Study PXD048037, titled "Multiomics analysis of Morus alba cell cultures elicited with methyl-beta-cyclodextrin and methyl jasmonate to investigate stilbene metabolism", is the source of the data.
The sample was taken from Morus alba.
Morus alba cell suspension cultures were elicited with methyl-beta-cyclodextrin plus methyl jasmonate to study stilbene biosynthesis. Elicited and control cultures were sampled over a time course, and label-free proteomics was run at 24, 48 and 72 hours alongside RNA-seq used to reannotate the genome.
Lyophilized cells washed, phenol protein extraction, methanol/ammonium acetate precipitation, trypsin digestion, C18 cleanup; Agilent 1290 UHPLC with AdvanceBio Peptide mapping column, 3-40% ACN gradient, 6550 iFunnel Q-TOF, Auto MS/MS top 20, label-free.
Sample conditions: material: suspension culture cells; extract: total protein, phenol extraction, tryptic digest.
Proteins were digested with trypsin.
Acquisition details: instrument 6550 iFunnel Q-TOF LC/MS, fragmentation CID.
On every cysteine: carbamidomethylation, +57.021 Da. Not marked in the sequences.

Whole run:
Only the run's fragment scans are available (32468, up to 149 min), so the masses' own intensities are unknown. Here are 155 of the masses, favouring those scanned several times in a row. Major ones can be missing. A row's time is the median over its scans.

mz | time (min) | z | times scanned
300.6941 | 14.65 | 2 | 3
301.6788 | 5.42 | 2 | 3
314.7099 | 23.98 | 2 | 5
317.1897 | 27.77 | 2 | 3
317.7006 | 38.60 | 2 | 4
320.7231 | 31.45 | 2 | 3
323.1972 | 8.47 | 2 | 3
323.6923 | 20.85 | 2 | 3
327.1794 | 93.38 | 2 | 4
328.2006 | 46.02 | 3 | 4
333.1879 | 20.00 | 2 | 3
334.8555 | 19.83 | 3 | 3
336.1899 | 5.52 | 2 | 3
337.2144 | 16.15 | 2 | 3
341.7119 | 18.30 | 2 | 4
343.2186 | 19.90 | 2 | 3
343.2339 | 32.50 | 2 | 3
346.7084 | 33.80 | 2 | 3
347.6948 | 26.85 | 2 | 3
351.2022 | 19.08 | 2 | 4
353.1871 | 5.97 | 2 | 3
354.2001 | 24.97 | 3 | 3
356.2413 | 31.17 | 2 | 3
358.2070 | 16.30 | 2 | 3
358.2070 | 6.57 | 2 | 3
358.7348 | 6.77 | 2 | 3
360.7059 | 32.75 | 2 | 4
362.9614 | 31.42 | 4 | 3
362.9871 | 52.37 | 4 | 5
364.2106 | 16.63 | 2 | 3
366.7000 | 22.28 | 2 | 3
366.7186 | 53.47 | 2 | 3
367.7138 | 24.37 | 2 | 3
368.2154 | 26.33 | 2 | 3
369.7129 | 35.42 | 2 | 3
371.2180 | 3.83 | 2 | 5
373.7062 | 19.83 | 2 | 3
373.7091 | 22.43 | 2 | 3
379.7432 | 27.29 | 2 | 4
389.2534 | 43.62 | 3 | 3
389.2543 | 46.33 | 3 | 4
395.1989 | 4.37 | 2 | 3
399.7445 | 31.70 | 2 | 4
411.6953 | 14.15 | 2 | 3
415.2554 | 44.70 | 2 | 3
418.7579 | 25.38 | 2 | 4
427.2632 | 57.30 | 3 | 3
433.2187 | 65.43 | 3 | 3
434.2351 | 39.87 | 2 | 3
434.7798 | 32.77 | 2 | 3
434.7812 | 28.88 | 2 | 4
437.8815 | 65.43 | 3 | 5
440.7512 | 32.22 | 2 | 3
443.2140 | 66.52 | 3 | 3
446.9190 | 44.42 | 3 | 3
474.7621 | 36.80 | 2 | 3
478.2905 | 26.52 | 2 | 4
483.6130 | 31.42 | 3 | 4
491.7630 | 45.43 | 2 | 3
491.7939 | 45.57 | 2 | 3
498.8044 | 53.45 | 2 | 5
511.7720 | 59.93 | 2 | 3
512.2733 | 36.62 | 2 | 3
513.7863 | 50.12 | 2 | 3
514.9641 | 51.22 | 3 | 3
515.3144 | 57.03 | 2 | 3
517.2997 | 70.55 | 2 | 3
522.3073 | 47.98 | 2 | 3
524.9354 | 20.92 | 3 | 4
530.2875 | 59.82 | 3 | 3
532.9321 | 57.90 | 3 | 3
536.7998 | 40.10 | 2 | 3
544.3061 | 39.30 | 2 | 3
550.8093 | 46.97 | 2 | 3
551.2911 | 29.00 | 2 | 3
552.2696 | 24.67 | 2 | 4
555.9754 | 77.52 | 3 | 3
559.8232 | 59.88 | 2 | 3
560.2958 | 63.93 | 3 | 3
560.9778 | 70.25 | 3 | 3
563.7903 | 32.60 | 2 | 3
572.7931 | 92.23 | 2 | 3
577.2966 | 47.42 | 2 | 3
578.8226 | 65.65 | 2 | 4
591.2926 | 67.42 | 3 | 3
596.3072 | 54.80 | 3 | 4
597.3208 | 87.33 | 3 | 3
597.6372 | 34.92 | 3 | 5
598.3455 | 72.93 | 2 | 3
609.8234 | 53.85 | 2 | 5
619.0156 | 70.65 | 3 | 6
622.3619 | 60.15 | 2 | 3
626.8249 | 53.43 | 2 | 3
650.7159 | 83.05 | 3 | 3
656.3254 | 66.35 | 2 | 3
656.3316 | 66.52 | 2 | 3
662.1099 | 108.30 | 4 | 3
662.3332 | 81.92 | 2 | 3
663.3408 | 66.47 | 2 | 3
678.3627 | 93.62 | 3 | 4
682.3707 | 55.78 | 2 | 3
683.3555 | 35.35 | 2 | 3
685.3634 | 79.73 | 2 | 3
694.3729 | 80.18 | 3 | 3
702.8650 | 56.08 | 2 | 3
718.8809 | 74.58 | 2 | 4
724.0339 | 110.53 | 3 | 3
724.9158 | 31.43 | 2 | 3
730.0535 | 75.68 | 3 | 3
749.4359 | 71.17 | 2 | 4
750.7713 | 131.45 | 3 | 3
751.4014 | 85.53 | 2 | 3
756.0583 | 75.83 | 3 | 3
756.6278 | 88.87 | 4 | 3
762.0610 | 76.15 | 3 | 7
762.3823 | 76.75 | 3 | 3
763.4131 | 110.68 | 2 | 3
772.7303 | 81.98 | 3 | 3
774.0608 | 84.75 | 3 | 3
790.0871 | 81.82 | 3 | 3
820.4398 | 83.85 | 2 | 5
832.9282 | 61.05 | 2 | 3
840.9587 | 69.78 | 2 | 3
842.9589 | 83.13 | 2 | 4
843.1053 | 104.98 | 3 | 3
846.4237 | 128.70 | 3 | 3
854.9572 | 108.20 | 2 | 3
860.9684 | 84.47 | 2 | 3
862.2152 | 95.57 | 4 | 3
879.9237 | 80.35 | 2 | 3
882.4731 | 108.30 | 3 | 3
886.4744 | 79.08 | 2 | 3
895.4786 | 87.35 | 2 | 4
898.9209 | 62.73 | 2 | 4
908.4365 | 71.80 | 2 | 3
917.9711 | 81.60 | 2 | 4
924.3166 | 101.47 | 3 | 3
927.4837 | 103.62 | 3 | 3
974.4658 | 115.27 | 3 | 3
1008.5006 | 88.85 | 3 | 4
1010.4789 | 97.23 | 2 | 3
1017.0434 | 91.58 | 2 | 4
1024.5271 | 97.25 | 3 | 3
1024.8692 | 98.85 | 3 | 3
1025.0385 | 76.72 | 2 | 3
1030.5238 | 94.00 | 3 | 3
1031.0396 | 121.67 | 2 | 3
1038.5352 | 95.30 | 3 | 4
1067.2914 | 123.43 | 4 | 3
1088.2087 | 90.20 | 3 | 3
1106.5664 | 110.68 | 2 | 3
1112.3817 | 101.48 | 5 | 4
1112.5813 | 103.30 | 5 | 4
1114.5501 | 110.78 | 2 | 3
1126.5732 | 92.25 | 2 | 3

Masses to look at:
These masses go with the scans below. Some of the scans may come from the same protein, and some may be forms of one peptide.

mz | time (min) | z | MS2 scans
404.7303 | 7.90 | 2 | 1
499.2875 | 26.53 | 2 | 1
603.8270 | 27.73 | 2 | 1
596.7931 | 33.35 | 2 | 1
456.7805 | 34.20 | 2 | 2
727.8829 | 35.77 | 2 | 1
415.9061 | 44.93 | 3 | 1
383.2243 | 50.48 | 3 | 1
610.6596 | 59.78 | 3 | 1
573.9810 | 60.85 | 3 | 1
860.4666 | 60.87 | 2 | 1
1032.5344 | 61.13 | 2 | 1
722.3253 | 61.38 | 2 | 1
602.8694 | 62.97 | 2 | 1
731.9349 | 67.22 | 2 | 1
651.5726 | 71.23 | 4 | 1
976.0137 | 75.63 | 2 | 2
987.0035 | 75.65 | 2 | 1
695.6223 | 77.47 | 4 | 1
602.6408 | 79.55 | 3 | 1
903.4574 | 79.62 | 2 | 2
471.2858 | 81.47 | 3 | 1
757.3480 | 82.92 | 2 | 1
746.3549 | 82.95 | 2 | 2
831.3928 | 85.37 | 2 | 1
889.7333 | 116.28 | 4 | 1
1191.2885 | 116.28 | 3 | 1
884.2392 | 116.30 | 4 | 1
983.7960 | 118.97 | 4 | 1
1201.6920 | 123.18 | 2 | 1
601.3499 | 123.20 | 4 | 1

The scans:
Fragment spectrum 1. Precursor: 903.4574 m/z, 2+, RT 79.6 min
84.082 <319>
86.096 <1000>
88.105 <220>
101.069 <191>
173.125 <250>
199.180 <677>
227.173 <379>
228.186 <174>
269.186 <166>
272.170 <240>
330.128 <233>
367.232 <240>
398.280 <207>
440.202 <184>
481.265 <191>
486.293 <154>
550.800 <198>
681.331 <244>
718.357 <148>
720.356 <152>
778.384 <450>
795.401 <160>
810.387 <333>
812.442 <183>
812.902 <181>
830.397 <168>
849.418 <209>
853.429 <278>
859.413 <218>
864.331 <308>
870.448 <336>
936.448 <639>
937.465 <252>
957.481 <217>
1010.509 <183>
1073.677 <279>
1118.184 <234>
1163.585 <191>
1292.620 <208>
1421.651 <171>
Top hit: SIIAEENLSAPFDFPR - 0.99
Labelled peaks: 272.170 -> y2 | 681.331 -> y5 | 778.384 -> y6 | 849.418 -> y7 | 936.448 -> y8 | 1163.585 -> y10 | 1292.620 -> y11 | 1421.651 -> y12 | 870.448 -> b8 | 957.481 -> b9 | 367.232 -> b4-H2O | 853.429 -> b8-NH3 | 1010.509 -> b10-H2O | 173.125 -> a2 | 199.180 -> internal-II-CO | 227.173 -> internal-II | 330.128 -> internal-AEE | 86.096 -> imm. L/I

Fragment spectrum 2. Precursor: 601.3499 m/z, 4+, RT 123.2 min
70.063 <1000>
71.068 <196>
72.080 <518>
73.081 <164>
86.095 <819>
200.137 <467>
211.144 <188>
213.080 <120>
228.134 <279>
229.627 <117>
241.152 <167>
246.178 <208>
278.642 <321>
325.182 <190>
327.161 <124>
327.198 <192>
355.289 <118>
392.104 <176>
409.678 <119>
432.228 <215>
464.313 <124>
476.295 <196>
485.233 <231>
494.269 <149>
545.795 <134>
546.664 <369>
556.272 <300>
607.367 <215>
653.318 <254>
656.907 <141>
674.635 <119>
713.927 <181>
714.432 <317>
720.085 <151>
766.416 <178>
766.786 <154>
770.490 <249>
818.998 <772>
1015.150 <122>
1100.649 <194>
Top hit: NIQEAPLPLNVILSISHAVFVK - 0.90
Labelled peaks: 246.178 -> y2 | 1100.649 -> y10 | 607.367 -> y11 2+ | 656.907 -> y12 2+ | 713.927 -> y13 2+ | 476.295 -> y13 3+ | 818.998 -> y15 2+ | 228.134 -> b2 | 485.233 -> b4 | 556.272 -> b5 | 653.318 -> b6 | 766.416 -> b7 | 200.137 -> a2 | 211.144 -> internal-PL | 70.063 -> imm. P | 72.080 -> imm. V | 86.095 -> imm. L/I

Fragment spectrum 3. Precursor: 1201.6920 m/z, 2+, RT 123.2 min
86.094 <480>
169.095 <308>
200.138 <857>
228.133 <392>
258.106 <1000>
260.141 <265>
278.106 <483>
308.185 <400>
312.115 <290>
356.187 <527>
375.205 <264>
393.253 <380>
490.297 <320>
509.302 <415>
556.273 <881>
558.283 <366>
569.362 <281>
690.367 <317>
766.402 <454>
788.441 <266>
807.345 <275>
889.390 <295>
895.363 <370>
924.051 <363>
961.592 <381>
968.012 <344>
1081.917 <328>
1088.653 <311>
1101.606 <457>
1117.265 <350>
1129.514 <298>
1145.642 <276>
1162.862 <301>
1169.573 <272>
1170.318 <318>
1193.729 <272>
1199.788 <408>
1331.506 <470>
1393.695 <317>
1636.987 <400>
Same neutral mass as scan 2, at another charge and at about the same time. Recurring here: scan 2's b2, b5 and b7.
Top hit: NIQEAPLPLNVILSISHAVFVK - 0.60
Labelled peaks: 393.253 -> y3 | 1636.987 -> y15 | 924.051 -> y17 2+ | 228.133 -> b2 | 356.187 -> b3 | 556.273 -> b5 | 766.402 -> b7 | 200.138 -> a2 | 86.094 -> imm. L/I

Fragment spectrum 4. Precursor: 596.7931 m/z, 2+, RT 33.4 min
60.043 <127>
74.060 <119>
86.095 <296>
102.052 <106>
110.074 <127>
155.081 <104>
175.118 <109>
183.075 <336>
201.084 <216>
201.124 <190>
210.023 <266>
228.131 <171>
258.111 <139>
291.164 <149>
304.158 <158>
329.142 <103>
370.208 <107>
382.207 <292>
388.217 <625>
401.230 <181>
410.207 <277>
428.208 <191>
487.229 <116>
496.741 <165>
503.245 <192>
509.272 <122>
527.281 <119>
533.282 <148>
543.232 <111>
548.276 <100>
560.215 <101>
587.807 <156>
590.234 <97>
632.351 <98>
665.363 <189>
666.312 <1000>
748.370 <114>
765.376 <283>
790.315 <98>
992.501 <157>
Top hit: EAGGLVYDPSGK - 0.99
Labelled peaks: 291.164 -> y3 | 388.217 -> y4 | 503.245 -> y5 | 666.312 -> y6 | 765.376 -> y7 | 992.501 -> y10 | 201.084 -> b2 | 258.111 -> b3 | 428.208 -> b5 | 527.281 -> b6 | 370.208 -> y4-H2O | 183.075 -> b2-H2O | 410.207 -> b5-H2O | 509.272 -> b6-H2O | 228.131 -> internal-GGL | 60.043 -> imm. S | 86.095 -> imm. L/I

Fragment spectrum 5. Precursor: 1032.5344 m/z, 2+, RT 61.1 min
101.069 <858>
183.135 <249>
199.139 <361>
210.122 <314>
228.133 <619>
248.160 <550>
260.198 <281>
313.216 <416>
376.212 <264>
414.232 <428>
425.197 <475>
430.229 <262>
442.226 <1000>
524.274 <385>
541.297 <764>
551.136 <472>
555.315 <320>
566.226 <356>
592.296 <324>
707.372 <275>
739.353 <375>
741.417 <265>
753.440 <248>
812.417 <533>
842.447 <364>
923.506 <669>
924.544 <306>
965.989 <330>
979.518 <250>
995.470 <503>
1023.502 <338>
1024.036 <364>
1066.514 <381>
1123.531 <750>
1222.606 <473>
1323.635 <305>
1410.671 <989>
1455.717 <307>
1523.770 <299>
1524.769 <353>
Top hit: QVDVVISTVGAQQFTDQTK - 0.99
Labelled peaks: 248.160 -> y2 | 376.212 -> y3 | 592.296 -> y5 | 739.353 -> y6 | 995.470 -> y8 | 1066.514 -> y9 | 1123.531 -> y10 | 1222.606 -> y11 | 1323.635 -> y12 | 1410.671 -> y13 | 1523.770 -> y14 | 228.133 -> b2 | 442.226 -> b4 | 541.297 -> b5 | 741.417 -> b7 | 842.447 -> b8 | 210.122 -> b2-H2O | 425.197 -> b4-NH3 | 524.274 -> b5-NH3 | 923.506 -> b9-H2O | 1455.717 -> b14-NH3 | 101.069 -> a1 | 414.232 -> a4 | 1024.036 -> precursor-NH3 2+ | 1524.769 -> y14 isotope

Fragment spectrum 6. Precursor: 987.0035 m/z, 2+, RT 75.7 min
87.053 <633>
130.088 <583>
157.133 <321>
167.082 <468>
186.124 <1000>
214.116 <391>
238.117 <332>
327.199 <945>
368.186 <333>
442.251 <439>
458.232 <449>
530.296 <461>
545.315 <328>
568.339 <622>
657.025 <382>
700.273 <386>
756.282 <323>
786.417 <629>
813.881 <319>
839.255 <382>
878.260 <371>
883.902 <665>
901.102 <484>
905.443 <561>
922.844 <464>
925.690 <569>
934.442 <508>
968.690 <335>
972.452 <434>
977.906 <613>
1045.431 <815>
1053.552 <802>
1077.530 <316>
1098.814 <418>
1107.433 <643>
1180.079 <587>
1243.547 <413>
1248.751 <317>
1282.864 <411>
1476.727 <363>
Top hit: no peptide assigned

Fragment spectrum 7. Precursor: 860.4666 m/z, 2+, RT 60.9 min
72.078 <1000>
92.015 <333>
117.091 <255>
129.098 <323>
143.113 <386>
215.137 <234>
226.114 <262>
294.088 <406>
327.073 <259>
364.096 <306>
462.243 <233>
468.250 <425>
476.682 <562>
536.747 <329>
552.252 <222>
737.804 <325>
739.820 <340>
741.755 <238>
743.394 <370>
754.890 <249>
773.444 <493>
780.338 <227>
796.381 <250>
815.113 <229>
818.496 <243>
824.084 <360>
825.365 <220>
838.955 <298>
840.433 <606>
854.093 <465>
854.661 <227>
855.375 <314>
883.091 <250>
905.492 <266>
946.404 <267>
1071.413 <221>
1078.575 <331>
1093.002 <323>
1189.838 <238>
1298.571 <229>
Top hit: VLDKDATGFVSVAELR - 0.60
Labelled peaks: 773.444 -> y7 | 1078.575 -> y10 | 743.394 -> b7 | 72.078 -> imm. V

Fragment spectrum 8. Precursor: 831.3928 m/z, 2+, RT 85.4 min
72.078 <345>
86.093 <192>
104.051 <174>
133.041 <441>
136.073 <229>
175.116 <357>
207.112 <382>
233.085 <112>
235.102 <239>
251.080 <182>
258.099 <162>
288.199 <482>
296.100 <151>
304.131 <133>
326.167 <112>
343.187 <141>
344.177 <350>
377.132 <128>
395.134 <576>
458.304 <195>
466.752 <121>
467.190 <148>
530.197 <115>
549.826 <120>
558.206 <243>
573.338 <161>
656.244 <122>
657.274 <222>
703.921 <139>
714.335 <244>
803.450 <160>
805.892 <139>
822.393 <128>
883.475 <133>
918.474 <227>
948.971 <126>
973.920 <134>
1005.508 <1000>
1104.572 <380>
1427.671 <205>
Top hit: SFCYVSDMVDGLIR - 0.99
Labelled peaks: 175.116 -> y1 | 288.199 -> y2 | 458.304 -> y4 | 573.338 -> y5 | 803.450 -> y7 | 918.474 -> y8 | 1005.508 -> y9 | 1104.572 -> y10 | 1427.671 -> y12 | 714.335 -> y12 2+ | 395.134 -> b3 | 558.206 -> b4 | 657.274 -> b5 | 377.132 -> b3-H2O | 207.112 -> a2 | 822.393 -> precursor-H2O 2+ | 72.078 -> imm. V | 104.051 -> imm. M | 136.073 -> imm. Y

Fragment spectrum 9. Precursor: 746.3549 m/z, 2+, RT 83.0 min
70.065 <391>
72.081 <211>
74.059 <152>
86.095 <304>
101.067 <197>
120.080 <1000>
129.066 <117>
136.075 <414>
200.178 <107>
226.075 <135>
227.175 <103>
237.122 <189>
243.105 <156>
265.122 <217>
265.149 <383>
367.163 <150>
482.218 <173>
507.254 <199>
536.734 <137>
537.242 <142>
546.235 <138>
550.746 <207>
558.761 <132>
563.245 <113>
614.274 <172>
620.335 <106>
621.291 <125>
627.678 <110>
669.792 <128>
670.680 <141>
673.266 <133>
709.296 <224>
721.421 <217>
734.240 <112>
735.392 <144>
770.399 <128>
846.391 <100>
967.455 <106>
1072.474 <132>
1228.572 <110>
Top hit: YTTVDEYLNQFV - 0.90
Labelled peaks: 507.254 -> y4 | 620.335 -> y5 | 265.122 -> b2 | 709.296 -> b6 | 967.455 -> b8-H2O | 237.122 -> a2 | 72.081 -> imm. V | 74.059 -> imm. T | 86.095 -> imm. L/I | 120.080 -> imm. F | 136.075 -> imm. Y

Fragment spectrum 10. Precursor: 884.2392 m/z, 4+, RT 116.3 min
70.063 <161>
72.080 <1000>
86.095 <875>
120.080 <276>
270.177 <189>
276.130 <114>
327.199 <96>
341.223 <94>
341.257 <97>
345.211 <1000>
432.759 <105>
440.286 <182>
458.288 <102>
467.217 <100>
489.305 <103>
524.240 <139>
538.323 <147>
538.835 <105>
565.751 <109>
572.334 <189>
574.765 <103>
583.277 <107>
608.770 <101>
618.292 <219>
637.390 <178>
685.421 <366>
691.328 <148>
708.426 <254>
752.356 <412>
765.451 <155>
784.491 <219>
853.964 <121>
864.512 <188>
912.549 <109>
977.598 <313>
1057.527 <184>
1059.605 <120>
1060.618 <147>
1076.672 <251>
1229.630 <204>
Top hit: VGLVAPIDVIVPPGNTGLDPSQTSFFQVLNIPTK - 0.90
Labelled peaks: 345.211 -> y3 | 458.288 -> y4 | 572.334 -> y5 | 685.421 -> y6 | 784.491 -> y7 | 912.549 -> y8 | 1059.605 -> y9 | 853.964 -> y15 2+ | 1229.630 -> y23 2+ | 270.177 -> b3 | 440.286 -> b5 | 765.451 -> b8 | 864.512 -> b9 | 977.598 -> b10 | 1076.672 -> b11 | 327.199 -> y3-H2O | 524.240 -> internal-PPGNTG | 538.323 -> internal-PIDVI | 637.390 -> internal-PIDVIV | 70.063 -> imm. P | 72.080 -> imm. V | 86.095 -> imm. L/I | 120.080 -> imm. F

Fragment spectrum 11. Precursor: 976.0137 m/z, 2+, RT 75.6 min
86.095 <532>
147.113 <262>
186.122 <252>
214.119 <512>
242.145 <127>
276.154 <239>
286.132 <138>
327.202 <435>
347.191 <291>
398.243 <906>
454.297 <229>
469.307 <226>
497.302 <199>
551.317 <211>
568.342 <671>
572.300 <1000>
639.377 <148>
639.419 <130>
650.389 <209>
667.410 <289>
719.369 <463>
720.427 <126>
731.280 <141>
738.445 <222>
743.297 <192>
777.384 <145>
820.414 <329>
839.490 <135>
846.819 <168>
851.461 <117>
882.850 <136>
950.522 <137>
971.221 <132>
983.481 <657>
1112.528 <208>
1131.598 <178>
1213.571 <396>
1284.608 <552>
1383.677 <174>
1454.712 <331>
Top hit: NVLAVAVATEYTFPQAEK - 0.99
Labelled peaks: 147.113 -> y1 | 276.154 -> y2 | 347.191 -> y3 | 572.300 -> y5 | 719.369 -> y6 | 820.414 -> y7 | 983.481 -> y8 | 1112.528 -> y9 | 1213.571 -> y10 | 1284.608 -> y11 | 1383.677 -> y12 | 1454.712 -> y13 | 777.384 -> y14 2+ | 214.119 -> b2 | 327.202 -> b3 | 398.243 -> b4 | 497.302 -> b5 | 568.342 -> b6 | 667.410 -> b7 | 738.445 -> b8 | 839.490 -> b9 | 1131.598 -> b11 | 551.317 -> b6-NH3 | 650.389 -> b7-NH3 | 720.427 -> b8-H2O | 950.522 -> b10-H2O | 186.122 -> a2 | 639.419 -> a7 | 86.095 -> imm. L/I

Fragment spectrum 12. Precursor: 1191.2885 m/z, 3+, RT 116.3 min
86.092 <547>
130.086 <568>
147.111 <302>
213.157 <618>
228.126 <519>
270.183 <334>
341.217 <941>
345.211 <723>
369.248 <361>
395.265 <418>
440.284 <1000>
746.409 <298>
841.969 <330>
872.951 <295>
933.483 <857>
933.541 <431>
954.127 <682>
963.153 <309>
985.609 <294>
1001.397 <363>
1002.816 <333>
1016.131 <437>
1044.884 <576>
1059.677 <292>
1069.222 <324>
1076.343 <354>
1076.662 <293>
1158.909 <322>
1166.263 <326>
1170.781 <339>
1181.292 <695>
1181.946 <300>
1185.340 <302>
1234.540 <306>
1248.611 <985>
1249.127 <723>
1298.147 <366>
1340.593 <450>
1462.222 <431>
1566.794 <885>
Top hit: VGLVAPIDVIVPPGNTGLDPSQTSFFQVLNIPTK with a calcium ion in place of two protons (+37.947 Da) (unlocalised) - 0.40
Labelled peaks: 147.111 -> y1 | 345.211 -> y3 | 1248.611 -> y23 2+ | 1298.147 -> y24 2+ | 1566.794 -> y29 2+ | 270.183 -> b3 | 369.248 -> b4 | 440.284 -> b5 | 1076.662 -> b11 | 130.086 -> y1-NH3 | 341.217 -> internal-QVL

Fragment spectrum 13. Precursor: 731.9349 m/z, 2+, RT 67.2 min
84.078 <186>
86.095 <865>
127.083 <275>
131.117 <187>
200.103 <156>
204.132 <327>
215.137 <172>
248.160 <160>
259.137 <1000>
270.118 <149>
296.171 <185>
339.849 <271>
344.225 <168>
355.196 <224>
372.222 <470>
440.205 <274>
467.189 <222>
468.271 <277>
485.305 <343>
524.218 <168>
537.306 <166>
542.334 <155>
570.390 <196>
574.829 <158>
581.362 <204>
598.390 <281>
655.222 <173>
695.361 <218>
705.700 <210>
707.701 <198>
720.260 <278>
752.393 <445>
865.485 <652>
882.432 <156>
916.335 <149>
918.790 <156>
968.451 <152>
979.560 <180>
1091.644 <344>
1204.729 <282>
Top hit: SK[+43.0058]ILIIGGTGYIGK - 0.90
Labelled peaks: 204.132 -> y2 | 537.306 -> y5 | 695.361 -> y7 | 752.393 -> y8 | 865.485 -> y9 | 1091.644 -> y11 | 1204.729 -> y12 | 259.137 -> b2 | 372.222 -> b3 | 485.305 -> b4 | 598.390 -> b5 | 355.196 -> b3-NH3 | 581.362 -> b5-NH3 | 344.225 -> a3 | 86.095 -> imm. L/I

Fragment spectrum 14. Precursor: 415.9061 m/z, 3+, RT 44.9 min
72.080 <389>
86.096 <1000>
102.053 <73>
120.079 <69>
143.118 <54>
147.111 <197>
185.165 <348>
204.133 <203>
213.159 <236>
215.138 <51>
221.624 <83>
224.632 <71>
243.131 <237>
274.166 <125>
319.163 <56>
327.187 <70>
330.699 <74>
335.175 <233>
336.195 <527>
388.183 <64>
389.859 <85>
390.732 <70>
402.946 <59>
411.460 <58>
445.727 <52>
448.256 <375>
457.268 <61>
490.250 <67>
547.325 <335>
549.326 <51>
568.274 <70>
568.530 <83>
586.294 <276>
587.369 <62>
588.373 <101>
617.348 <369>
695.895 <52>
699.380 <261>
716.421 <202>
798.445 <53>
Top hit: GLRGDSIVLMGK - 0.99
Labelled peaks: 147.111 -> y1 | 204.133 -> y2 | 335.175 -> y3 | 448.256 -> y4 | 224.632 -> y4 2+ | 547.325 -> y5 | 274.166 -> y5 2+ | 586.294 -> b6 | 699.380 -> b7 | 798.445 -> b8 | 568.274 -> b6-H2O | 143.118 -> a2 | 185.165 -> internal-IV-CO | 213.159 -> internal-IV | 72.080 -> imm. V | 86.096 -> imm. L/I

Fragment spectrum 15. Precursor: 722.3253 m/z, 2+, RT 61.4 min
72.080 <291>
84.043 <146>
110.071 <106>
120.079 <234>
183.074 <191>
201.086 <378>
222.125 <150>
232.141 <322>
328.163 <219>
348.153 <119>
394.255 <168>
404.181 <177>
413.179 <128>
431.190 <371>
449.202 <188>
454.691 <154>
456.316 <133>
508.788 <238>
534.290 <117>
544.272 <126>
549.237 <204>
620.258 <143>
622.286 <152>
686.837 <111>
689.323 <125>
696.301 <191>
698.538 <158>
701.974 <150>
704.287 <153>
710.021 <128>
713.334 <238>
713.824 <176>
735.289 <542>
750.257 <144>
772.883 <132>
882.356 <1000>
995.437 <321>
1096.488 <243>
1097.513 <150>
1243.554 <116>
Top hit: EAFTLFDTDGDGR - 0.99
Labelled peaks: 232.141 -> y2 | 404.181 -> y4 | 620.258 -> y6 | 735.289 -> y7 | 882.356 -> y8 | 995.437 -> y9 | 1096.488 -> y10 | 1243.554 -> y11 | 622.286 -> y11 2+ | 201.086 -> b2 | 348.153 -> b3 | 449.202 -> b4 | 183.074 -> b2-H2O | 431.190 -> b4-H2O | 544.272 -> b5-H2O | 84.043 -> imm. E-H2O | 120.079 -> imm. F

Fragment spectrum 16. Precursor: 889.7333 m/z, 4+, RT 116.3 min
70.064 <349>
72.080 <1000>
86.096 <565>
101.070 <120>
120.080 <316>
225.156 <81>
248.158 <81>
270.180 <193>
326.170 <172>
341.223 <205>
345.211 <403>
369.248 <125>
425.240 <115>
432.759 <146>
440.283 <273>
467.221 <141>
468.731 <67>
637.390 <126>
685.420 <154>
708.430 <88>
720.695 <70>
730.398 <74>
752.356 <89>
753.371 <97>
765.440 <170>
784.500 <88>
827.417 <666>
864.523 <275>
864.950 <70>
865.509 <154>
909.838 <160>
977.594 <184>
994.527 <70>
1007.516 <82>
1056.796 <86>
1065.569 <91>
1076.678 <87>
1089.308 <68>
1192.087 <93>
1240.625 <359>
Top hit: VGLVAPIDVIVPPGNTGLDPSQTSFFQVLNIPTK and a sodium ion in place of a proton (+21.982 Da), position not fixed by the fragments - 0.40
Labelled peaks: 248.158 -> y2 | 345.211 -> y3 | 685.420 -> y6 | 784.500 -> y7 | 1007.516 -> y18 2+ | 1192.087 -> y22 2+ | 1240.625 -> y23 2+ | 270.180 -> b3 | 369.248 -> b4 | 440.283 -> b5 | 765.440 -> b8 | 864.523 -> b9 | 977.594 -> b10 | 1076.678 -> b11 | 326.170 -> internal-PID | 425.240 -> internal-PIDV | 467.221 -> internal-PPGNT | 637.390 -> internal-PIDVIV | 70.064 -> imm. P | 72.080 -> imm. V | 86.096 -> imm. L/I | 101.070 -> imm. Q | 120.080 -> imm. F

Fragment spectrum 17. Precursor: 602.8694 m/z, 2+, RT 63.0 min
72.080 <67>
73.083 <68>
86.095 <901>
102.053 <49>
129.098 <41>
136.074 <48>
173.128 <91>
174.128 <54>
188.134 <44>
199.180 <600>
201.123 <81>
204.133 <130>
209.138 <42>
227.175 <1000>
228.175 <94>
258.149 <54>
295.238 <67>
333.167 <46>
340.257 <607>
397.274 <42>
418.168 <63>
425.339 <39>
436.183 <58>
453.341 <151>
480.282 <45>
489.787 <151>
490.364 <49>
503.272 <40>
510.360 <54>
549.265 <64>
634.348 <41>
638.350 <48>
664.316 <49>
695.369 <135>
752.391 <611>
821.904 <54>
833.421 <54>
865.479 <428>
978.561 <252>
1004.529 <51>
Compared with scan 13, the neutral mass is about 258.13 Da lighter. Recurring here: scan 13's y2, y7, y8 and y9. Moved by the same mass: that scan's b4 to 227.175 (b2 here), b5 to 340.257 (b3 here).
Top hit: ILIIGGTGYIGK - 0.99
Labelled peaks: 204.133 -> y2 | 480.282 -> y4 | 638.350 -> y6 | 695.369 -> y7 | 752.391 -> y8 | 865.479 -> y9 | 978.561 -> y10 | 489.787 -> y10 2+ | 227.175 -> b2 | 340.257 -> b3 | 453.341 -> b4 | 510.360 -> b5 | 199.180 -> a2 | 86.095 -> imm. L/I | 136.074 -> imm. Y

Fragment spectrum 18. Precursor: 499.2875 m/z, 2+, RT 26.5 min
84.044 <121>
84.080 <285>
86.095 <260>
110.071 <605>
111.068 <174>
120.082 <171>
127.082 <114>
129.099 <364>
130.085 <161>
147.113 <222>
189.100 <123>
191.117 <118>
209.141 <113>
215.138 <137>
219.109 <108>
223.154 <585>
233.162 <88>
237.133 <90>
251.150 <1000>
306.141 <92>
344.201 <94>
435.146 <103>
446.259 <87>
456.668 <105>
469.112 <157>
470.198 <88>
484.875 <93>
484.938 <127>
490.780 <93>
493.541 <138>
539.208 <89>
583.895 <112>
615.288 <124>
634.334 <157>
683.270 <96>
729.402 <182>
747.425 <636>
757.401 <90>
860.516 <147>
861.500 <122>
Top hit: HILTSIGEK - 0.99
Labelled peaks: 147.113 -> y1 | 446.259 -> y4 | 634.334 -> y6 | 747.425 -> y7 | 860.516 -> y8 | 251.150 -> b2 | 130.085 -> y1-NH3 | 729.402 -> y7-H2O | 223.154 -> a2 | 490.780 -> precursor-NH3 2+ | 215.138 -> internal-LT | 84.044 -> imm. E-H2O | 84.080 -> imm. K-NH3 | 86.095 -> imm. L/I | 110.071 -> imm. H

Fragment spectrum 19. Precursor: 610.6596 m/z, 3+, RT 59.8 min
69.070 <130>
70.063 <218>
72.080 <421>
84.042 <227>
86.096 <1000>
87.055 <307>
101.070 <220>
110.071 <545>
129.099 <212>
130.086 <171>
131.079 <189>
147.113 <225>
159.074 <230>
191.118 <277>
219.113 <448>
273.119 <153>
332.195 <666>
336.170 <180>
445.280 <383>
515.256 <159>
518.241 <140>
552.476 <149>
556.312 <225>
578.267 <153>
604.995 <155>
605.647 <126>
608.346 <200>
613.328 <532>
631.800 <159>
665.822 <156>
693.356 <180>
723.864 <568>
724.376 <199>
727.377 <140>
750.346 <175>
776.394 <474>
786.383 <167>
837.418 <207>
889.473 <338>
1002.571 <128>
Top hit: no reliable match

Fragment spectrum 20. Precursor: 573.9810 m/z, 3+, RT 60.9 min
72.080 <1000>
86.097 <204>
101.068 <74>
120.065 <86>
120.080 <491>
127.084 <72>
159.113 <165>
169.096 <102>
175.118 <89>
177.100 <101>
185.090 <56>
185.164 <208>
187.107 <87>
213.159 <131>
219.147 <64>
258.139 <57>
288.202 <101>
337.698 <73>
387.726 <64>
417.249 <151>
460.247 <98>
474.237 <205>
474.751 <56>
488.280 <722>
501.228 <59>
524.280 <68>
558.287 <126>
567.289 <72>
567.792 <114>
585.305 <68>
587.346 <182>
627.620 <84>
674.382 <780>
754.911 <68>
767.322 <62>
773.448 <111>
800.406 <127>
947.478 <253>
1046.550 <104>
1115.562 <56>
Top hit: VLDKDATGFVSVAELR - 0.99
Labelled peaks: 175.118 -> y1 | 288.202 -> y2 | 417.249 -> y3 | 488.280 -> y4 | 587.346 -> y5 | 674.382 -> y6 | 337.698 -> y6 2+ | 773.448 -> y7 | 213.159 -> b2 | 800.406 -> b8 | 947.478 -> b9 | 474.237 -> b9 2+ | 1046.550 -> b10 | 567.289 -> b11 2+ | 1115.562 -> b11-H2O | 558.287 -> b11-H2O 2+ | 185.164 -> a2 | 159.113 -> internal-VS-CO | 169.096 -> internal-VS-H2O | 187.107 -> internal-VS | 72.080 -> imm. V | 86.097 -> imm. L/I | 120.080 -> imm. F

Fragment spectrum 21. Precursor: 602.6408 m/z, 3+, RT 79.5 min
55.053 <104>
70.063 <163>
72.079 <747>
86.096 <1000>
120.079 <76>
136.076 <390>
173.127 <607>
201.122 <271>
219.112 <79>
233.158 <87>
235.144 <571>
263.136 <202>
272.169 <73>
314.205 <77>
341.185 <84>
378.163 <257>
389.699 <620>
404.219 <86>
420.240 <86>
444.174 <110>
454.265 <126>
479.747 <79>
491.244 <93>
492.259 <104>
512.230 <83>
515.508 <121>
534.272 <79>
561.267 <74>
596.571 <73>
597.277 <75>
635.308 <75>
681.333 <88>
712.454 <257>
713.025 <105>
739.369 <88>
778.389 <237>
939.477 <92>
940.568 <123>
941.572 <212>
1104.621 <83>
The same neutral mass as scan 1, at another charge and at about the same time. Shared peaks include that scan's y2, y5 and y6.
Top hit: SIIAEENLSAPFDFPR - 0.90
Labelled peaks: 272.169 -> y2 | 534.272 -> y4 | 681.333 -> y5 | 778.389 -> y6 | 389.699 -> y6 2+ | 201.122 -> b2 | 314.205 -> b3 | 739.369 -> b7-H2O | 939.477 -> b9-H2O | 173.127 -> a2 | 444.174 -> internal-AEEN | 70.063 -> imm. P | 86.096 -> imm. L/I | 120.079 -> imm. F

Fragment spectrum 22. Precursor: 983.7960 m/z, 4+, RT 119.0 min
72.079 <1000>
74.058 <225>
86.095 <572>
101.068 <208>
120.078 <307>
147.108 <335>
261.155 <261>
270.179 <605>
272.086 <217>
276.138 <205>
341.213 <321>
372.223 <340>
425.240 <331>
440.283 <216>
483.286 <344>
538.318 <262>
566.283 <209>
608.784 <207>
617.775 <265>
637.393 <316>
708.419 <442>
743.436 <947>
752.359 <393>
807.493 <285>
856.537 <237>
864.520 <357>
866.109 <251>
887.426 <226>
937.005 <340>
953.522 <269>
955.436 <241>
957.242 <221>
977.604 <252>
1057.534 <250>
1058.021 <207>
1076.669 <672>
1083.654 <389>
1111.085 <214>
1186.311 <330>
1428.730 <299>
Top hit: VGLVAPIDVIVPPGNTGLDPSQTSFFQVLNIPTK[+43.0058]INK - 0.35
Labelled peaks: 261.155 -> y2 | 743.436 -> y6 | 372.223 -> y6 2+ | 856.537 -> y7 | 1083.654 -> y9 | 1428.730 -> y26 2+ | 270.179 -> b3 | 440.283 -> b5 | 864.520 -> b9 | 977.604 -> b10 | 1076.669 -> b11 | 425.240 -> internal-PIDV | 637.393 -> internal-PIDVIV | 72.079 -> imm. V | 86.095 -> imm. L/I | 120.078 -> imm. F

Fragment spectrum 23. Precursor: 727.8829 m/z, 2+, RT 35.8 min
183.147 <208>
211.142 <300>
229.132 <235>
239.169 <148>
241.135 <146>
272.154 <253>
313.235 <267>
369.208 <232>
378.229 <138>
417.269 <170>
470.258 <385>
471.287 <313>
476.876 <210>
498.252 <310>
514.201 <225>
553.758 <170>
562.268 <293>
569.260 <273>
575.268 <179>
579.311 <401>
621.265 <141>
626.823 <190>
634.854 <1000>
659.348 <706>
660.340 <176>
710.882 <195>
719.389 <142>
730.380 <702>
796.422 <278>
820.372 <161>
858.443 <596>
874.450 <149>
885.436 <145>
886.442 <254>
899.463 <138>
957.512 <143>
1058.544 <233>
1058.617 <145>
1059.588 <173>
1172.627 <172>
Top hit: GEPLTVQAPGTQTR - 0.90
Labelled peaks: 659.348 -> y6 | 730.380 -> y7 | 858.443 -> y8 | 957.512 -> y9 | 1058.544 -> y10 | 634.854 -> y12 2+ | 498.252 -> b5 | 796.422 -> b8 | 470.258 -> y9-H2O 2+ | 579.311 -> b6-H2O

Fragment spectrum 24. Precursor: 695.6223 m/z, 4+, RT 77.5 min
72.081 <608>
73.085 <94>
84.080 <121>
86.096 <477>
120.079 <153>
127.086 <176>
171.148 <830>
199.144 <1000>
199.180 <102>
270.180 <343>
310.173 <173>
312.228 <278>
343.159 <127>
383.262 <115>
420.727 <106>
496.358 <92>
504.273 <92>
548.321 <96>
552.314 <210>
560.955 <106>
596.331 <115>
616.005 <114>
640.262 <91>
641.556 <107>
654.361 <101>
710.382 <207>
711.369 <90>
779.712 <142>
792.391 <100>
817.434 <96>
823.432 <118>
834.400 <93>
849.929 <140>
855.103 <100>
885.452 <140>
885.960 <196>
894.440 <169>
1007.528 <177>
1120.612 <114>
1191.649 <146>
Top hit: VVILGDGNAK[+43.0058]AIFNKEEDIGTYTIR - 0.35
Labelled peaks: 552.314 -> y4 | 710.382 -> y6 | 849.929 -> y14 2+ | 885.452 -> y15 2+ | 199.144 -> b2 | 312.228 -> b3 | 171.148 -> a2 | 343.159 -> internal-LGDG | 383.262 -> internal-VILG | 72.081 -> imm. V | 84.080 -> imm. K-NH3 | 86.096 -> imm. L/I | 120.079 -> imm. F | 73.085 -> imm. V isotope | 885.960 -> y15 2+ isotope

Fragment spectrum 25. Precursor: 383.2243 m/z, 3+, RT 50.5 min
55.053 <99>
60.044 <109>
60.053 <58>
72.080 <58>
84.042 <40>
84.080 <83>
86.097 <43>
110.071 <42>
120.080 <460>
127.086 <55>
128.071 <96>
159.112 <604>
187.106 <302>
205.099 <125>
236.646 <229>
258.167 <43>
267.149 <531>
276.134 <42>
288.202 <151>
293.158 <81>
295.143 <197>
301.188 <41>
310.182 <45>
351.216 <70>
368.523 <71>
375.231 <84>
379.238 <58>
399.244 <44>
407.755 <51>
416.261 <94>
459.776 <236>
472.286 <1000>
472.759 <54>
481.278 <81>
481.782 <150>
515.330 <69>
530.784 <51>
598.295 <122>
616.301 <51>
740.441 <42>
Top hit: SVFGAK[+43.0058]VQIR - 0.85
Labelled peaks: 288.202 -> y2 | 416.261 -> y3 | 515.330 -> y4 | 258.167 -> y4 2+ | 379.238 -> y6 2+ | 407.755 -> y7 2+ | 481.278 -> y8 2+ | 187.106 -> b2 | 740.441 -> y6-NH3 | 616.301 -> b6-NH3 | 60.044 -> a1 | 159.112 -> a2 | 276.134 -> internal-FGA | 72.080 -> imm. V | 86.097 -> imm. L/I | 120.080 -> imm. F

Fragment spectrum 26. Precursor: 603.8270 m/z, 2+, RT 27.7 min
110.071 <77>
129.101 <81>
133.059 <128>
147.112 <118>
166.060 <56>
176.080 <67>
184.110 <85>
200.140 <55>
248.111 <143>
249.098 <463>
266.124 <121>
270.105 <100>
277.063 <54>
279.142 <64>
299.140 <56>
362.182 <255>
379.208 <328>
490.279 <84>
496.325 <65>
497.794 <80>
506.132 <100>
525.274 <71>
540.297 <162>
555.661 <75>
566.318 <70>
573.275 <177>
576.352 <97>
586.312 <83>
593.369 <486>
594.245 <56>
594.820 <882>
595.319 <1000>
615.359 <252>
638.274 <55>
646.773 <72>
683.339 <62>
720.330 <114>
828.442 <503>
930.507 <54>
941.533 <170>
Top hit: QHIPEDQVLK - 0.90
Labelled peaks: 147.112 -> y1 | 828.442 -> y7 | 941.533 -> y8 | 266.124 -> b2 | 379.208 -> b3 | 720.330 -> b6 | 129.101 -> y1-H2O | 248.111 -> b2-H2O | 249.098 -> b2-NH3 | 362.182 -> b3-NH3 | 594.820 -> precursor-H2O 2+ | 595.319 -> precursor-NH3 2+ | 110.071 -> imm. H

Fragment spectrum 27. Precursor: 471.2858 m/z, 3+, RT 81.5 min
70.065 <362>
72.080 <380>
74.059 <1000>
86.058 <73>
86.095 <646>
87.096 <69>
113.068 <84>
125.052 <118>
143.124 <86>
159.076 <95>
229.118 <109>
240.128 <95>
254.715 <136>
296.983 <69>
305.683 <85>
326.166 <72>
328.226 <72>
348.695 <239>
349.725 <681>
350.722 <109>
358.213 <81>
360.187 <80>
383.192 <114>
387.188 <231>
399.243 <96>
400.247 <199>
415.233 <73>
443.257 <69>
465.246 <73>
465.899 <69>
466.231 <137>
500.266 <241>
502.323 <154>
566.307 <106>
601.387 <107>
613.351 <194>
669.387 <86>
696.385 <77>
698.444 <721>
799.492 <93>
Top hit: GTVEIITPVELIK - 0.99
Labelled peaks: 74.059 -> y1 2+ | 502.323 -> y4 | 601.387 -> y5 | 698.444 -> y6 | 349.725 -> y6 2+ | 799.492 -> y7 | 400.247 -> y7 2+ | 159.076 -> b2 | 387.188 -> b4 | 500.266 -> b5 | 613.351 -> b6 | 669.387 -> y12-NH3 2+ | 696.385 -> b7-H2O | 229.118 -> internal-VE | 70.065 -> imm. P | 72.080 -> imm. V | 86.095 -> imm. L/I

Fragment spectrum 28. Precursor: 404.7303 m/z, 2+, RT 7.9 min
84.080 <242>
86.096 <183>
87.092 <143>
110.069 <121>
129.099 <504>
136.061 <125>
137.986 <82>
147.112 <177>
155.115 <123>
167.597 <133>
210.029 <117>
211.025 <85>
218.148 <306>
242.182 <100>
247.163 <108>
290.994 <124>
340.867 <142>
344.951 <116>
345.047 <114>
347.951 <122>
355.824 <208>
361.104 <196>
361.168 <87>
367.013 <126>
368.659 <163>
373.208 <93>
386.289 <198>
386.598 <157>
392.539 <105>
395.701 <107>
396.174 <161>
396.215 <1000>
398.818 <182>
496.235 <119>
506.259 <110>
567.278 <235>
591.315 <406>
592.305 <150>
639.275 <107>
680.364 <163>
Top hit: KIAYDAK - 0.80
Labelled peaks: 147.112 -> y1 | 218.148 -> y2 | 496.235 -> y4 | 567.278 -> y5 | 680.364 -> y6 | 242.182 -> b2 | 591.315 -> b5 | 396.215 -> precursor-NH3 2+ | 84.080 -> imm. K-NH3 | 86.096 -> imm. L/I

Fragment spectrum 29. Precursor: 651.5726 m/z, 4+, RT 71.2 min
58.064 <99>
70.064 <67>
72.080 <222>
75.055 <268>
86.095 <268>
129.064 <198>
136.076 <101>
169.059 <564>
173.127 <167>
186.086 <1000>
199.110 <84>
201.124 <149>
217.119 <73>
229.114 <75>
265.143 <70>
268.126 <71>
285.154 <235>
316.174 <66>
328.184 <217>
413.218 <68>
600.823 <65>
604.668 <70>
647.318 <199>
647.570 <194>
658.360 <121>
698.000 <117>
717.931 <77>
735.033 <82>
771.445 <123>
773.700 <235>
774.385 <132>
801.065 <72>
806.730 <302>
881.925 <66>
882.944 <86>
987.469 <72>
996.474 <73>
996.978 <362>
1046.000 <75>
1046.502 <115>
Top hit: GQVDLVTETDKECEDLIFNHLK - 0.90
Labelled peaks: 658.360 -> y5 | 771.445 -> y6 | 996.474 -> y16 2+ | 1046.000 -> y17 2+ | 773.700 -> y19 3+ | 806.730 -> y20 3+ | 186.086 -> b2 | 285.154 -> b3 | 987.469 -> y16-H2O 2+ | 169.059 -> b2-NH3 | 268.126 -> b3-NH3 | 647.318 -> precursor-NH3 4+ | 173.127 -> internal-VT-CO | 201.124 -> internal-VT | 328.184 -> internal-VDL | 72.080 -> imm. V | 86.095 -> imm. L/I | 647.570 -> precursor-NH3 4+ isotope | 1046.502 -> y17 2+ isotope

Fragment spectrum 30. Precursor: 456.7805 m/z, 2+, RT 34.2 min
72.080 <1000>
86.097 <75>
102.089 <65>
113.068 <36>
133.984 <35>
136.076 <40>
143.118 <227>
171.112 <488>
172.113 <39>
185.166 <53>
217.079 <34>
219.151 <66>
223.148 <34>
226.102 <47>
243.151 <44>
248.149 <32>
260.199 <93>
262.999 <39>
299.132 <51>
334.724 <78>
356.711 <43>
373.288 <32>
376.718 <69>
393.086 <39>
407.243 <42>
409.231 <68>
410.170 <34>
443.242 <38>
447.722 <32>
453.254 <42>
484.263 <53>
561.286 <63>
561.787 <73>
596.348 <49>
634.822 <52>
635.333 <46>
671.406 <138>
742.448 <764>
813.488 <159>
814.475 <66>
Top hit: VAASNPLLK - 0.98
Labelled peaks: 260.199 -> y2 | 373.288 -> y3 | 671.406 -> y6 | 742.448 -> y7 | 813.488 -> y8 | 407.243 -> y8 2+ | 171.112 -> b2 | 143.118 -> a2 | 72.080 -> imm. V | 86.097 -> imm. L/I

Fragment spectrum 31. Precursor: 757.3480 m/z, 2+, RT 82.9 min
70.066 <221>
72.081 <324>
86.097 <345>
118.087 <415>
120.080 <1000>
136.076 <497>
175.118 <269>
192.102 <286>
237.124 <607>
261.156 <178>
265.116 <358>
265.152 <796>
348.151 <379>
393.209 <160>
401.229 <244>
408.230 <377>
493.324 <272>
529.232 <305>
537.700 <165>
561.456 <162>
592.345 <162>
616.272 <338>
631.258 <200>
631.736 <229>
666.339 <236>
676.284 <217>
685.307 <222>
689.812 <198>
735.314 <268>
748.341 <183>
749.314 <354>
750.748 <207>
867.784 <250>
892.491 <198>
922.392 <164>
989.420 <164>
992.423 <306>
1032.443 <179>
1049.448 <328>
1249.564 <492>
Top hit: YTTVDEYLNQFV plus a sodium ion in place of a proton (+21.982 Da), site not determined - 0.40
Labelled peaks: 118.087 -> y1 | 265.152 -> y2 | 393.209 -> y3 | 1049.448 -> y8 | 1249.564 -> y10 | 265.116 -> b2 | 348.151 -> b3-H2O | 989.420 -> b8-H2O | 237.124 -> a2 | 748.341 -> precursor-H2O 2+ | 72.081 -> imm. V | 86.097 -> imm. L/I | 120.080 -> imm. F | 136.076 -> imm. Y

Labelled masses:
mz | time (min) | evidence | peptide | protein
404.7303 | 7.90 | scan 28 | KIAYDAK (uncertain) | 60S acidic ribosomal protein P0 (W9R644), if the peptide is right
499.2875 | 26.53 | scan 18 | HILTSIGEK | Putative calcium-binding protein CML13 (W9RYP5)
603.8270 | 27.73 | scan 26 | QHIPEDQVLK | NmrA-like domain-containing protein (W9QRT5)
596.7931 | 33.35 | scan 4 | EAGGLVYDPSGK | Inositol-1-monophosphatase (W9RJH3)
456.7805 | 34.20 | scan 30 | VAASNPLLK | Inositol-1-monophosphatase (W9RJH3)
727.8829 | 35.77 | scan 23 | GEPLTVQAPGTQTR | UDP-glucuronate decarboxylase (W9R8F1)
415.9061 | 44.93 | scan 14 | GLRGDSIVLMGK | 60S acidic ribosomal protein P0 (W9R644)
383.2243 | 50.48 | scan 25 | SVFGAK[+43.0058]VQIR | NmrA-like domain-containing protein (W9QRT5)
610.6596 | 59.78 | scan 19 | unknown | -
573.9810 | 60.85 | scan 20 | VLDKDATGFVSVAELR | Putative calcium-binding protein CML13 (W9RYP5)
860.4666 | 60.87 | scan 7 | VLDKDATGFVSVAELR (uncertain) | Putative calcium-binding protein CML13 (W9RYP5), if the peptide is right
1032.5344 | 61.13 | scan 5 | QVDVVISTVGAQQFTDQTK | NmrA-like domain-containing protein (W9QRT5)
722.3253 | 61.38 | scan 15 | EAFTLFDTDGDGR | Putative calcium-binding protein CML13 (W9RYP5)
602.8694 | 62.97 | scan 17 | ILIIGGTGYIGK | NmrA-like domain-containing protein (W9QRT5)
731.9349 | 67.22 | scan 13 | SK[+43.0058]ILIIGGTGYIGK | NmrA-like domain-containing protein (W9QRT5)
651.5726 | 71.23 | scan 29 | GQVDLVTETDKECEDLIFNHLK | Inositol-1-monophosphatase (W9RJH3)
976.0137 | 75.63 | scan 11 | NVLAVAVATEYTFPQAEK | 60S acidic ribosomal protein P0 (W9R644)
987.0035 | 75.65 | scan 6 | unknown | -
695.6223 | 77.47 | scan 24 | VVILGDGNAK[+43.0058]AIFNKEEDIGTYTIR (only a guess) | NmrA-like domain-containing protein (W9QRT5), if the peptide is right
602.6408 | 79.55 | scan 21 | SIIAEENLSAPFDFPR | a variant or close relative of Putative calcium-binding protein CML13 (W9RYP5)
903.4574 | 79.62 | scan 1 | SIIAEENLSAPFDFPR | a variant or close relative of Putative calcium-binding protein CML13 (W9RYP5)
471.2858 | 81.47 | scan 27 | GTVEIITPVELIK | 60S acidic ribosomal protein P0 (W9R644)
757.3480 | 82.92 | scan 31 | YTTVDEYLNQFV + a sodium ion in place of a proton (+21.982 Da) (site open) (only a guess) | NmrA-like domain-containing protein (W9QRT5), if the peptide is right
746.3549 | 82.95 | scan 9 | YTTVDEYLNQFV | NmrA-like domain-containing protein (W9QRT5)
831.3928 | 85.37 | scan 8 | SFCYVSDMVDGLIR | UDP-glucuronate decarboxylase (W9R8F1)
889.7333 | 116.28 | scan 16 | VGLVAPIDVIVPPGNTGLDPSQTSFFQVLNIPTK with a sodium ion in place of a proton (+21.982 Da) (unlocalised) (only a guess) | 60S acidic ribosomal protein P0 (W9R644), if the peptide is right
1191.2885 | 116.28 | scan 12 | VGLVAPIDVIVPPGNTGLDPSQTSFFQVLNIPTK with a calcium ion in place of two protons (+37.947 Da) (unlocalised) (only a guess) | 60S acidic ribosomal protein P0 (W9R644), if the peptide is right
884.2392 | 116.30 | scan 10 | VGLVAPIDVIVPPGNTGLDPSQTSFFQVLNIPTK | 60S acidic ribosomal protein P0 (W9R644)
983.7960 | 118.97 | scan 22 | VGLVAPIDVIVPPGNTGLDPSQTSFFQVLNIPTK[+43.0058]INK (only a guess) | 60S acidic ribosomal protein P0 (W9R644), if the peptide is right
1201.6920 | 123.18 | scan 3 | NIQEAPLPLNVILSISHAVFVK (uncertain) | NmrA-like domain-containing protein (W9QRT5), if the peptide is right
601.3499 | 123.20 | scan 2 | NIQEAPLPLNVILSISHAVFVK | NmrA-like domain-containing protein (W9QRT5)

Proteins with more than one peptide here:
- Scans 1, 15, 18, 20 and 21: 4 peptides of Putative calcium-binding protein CML13 (L484_023229, W9RYP5, Morus notabilis) or of its close relatives. Scan 7 may belong here too.
- Scans 2, 5, 9, 13, 17, 25 and 26: 7 peptides of NmrA-like domain-containing protein (L484_018564, W9QRT5, Morus notabilis). These scans cover residues 107-120, 178-196, 230-239, 343-374 and 399-410 of its 410 residues. Scans 3, 24 and 31 may belong here too.
- Scans 4, 29 and 30: 3 peptides of Inositol-1-monophosphatase (L484_004271, W9RJH3, Morus notabilis). These scans cover residues 128-149, 332-343 and 352-360 of its 371 residues.
- Scans 8 and 23: 2 peptides of UDP-glucuronate decarboxylase (L484_026338, W9R8F1, Morus notabilis). These scans cover residues 229-256 of its 346 residues.
- Scans 10, 11, 14 and 27: 4 peptides of 60S acidic ribosomal protein P0 (L484_026391, W9R644, Morus notabilis). These scans cover residues 47-58, 116-149, 153-165 and 250-267 of its 320 residues. Scans 12, 16, 22 and 28 may belong here too.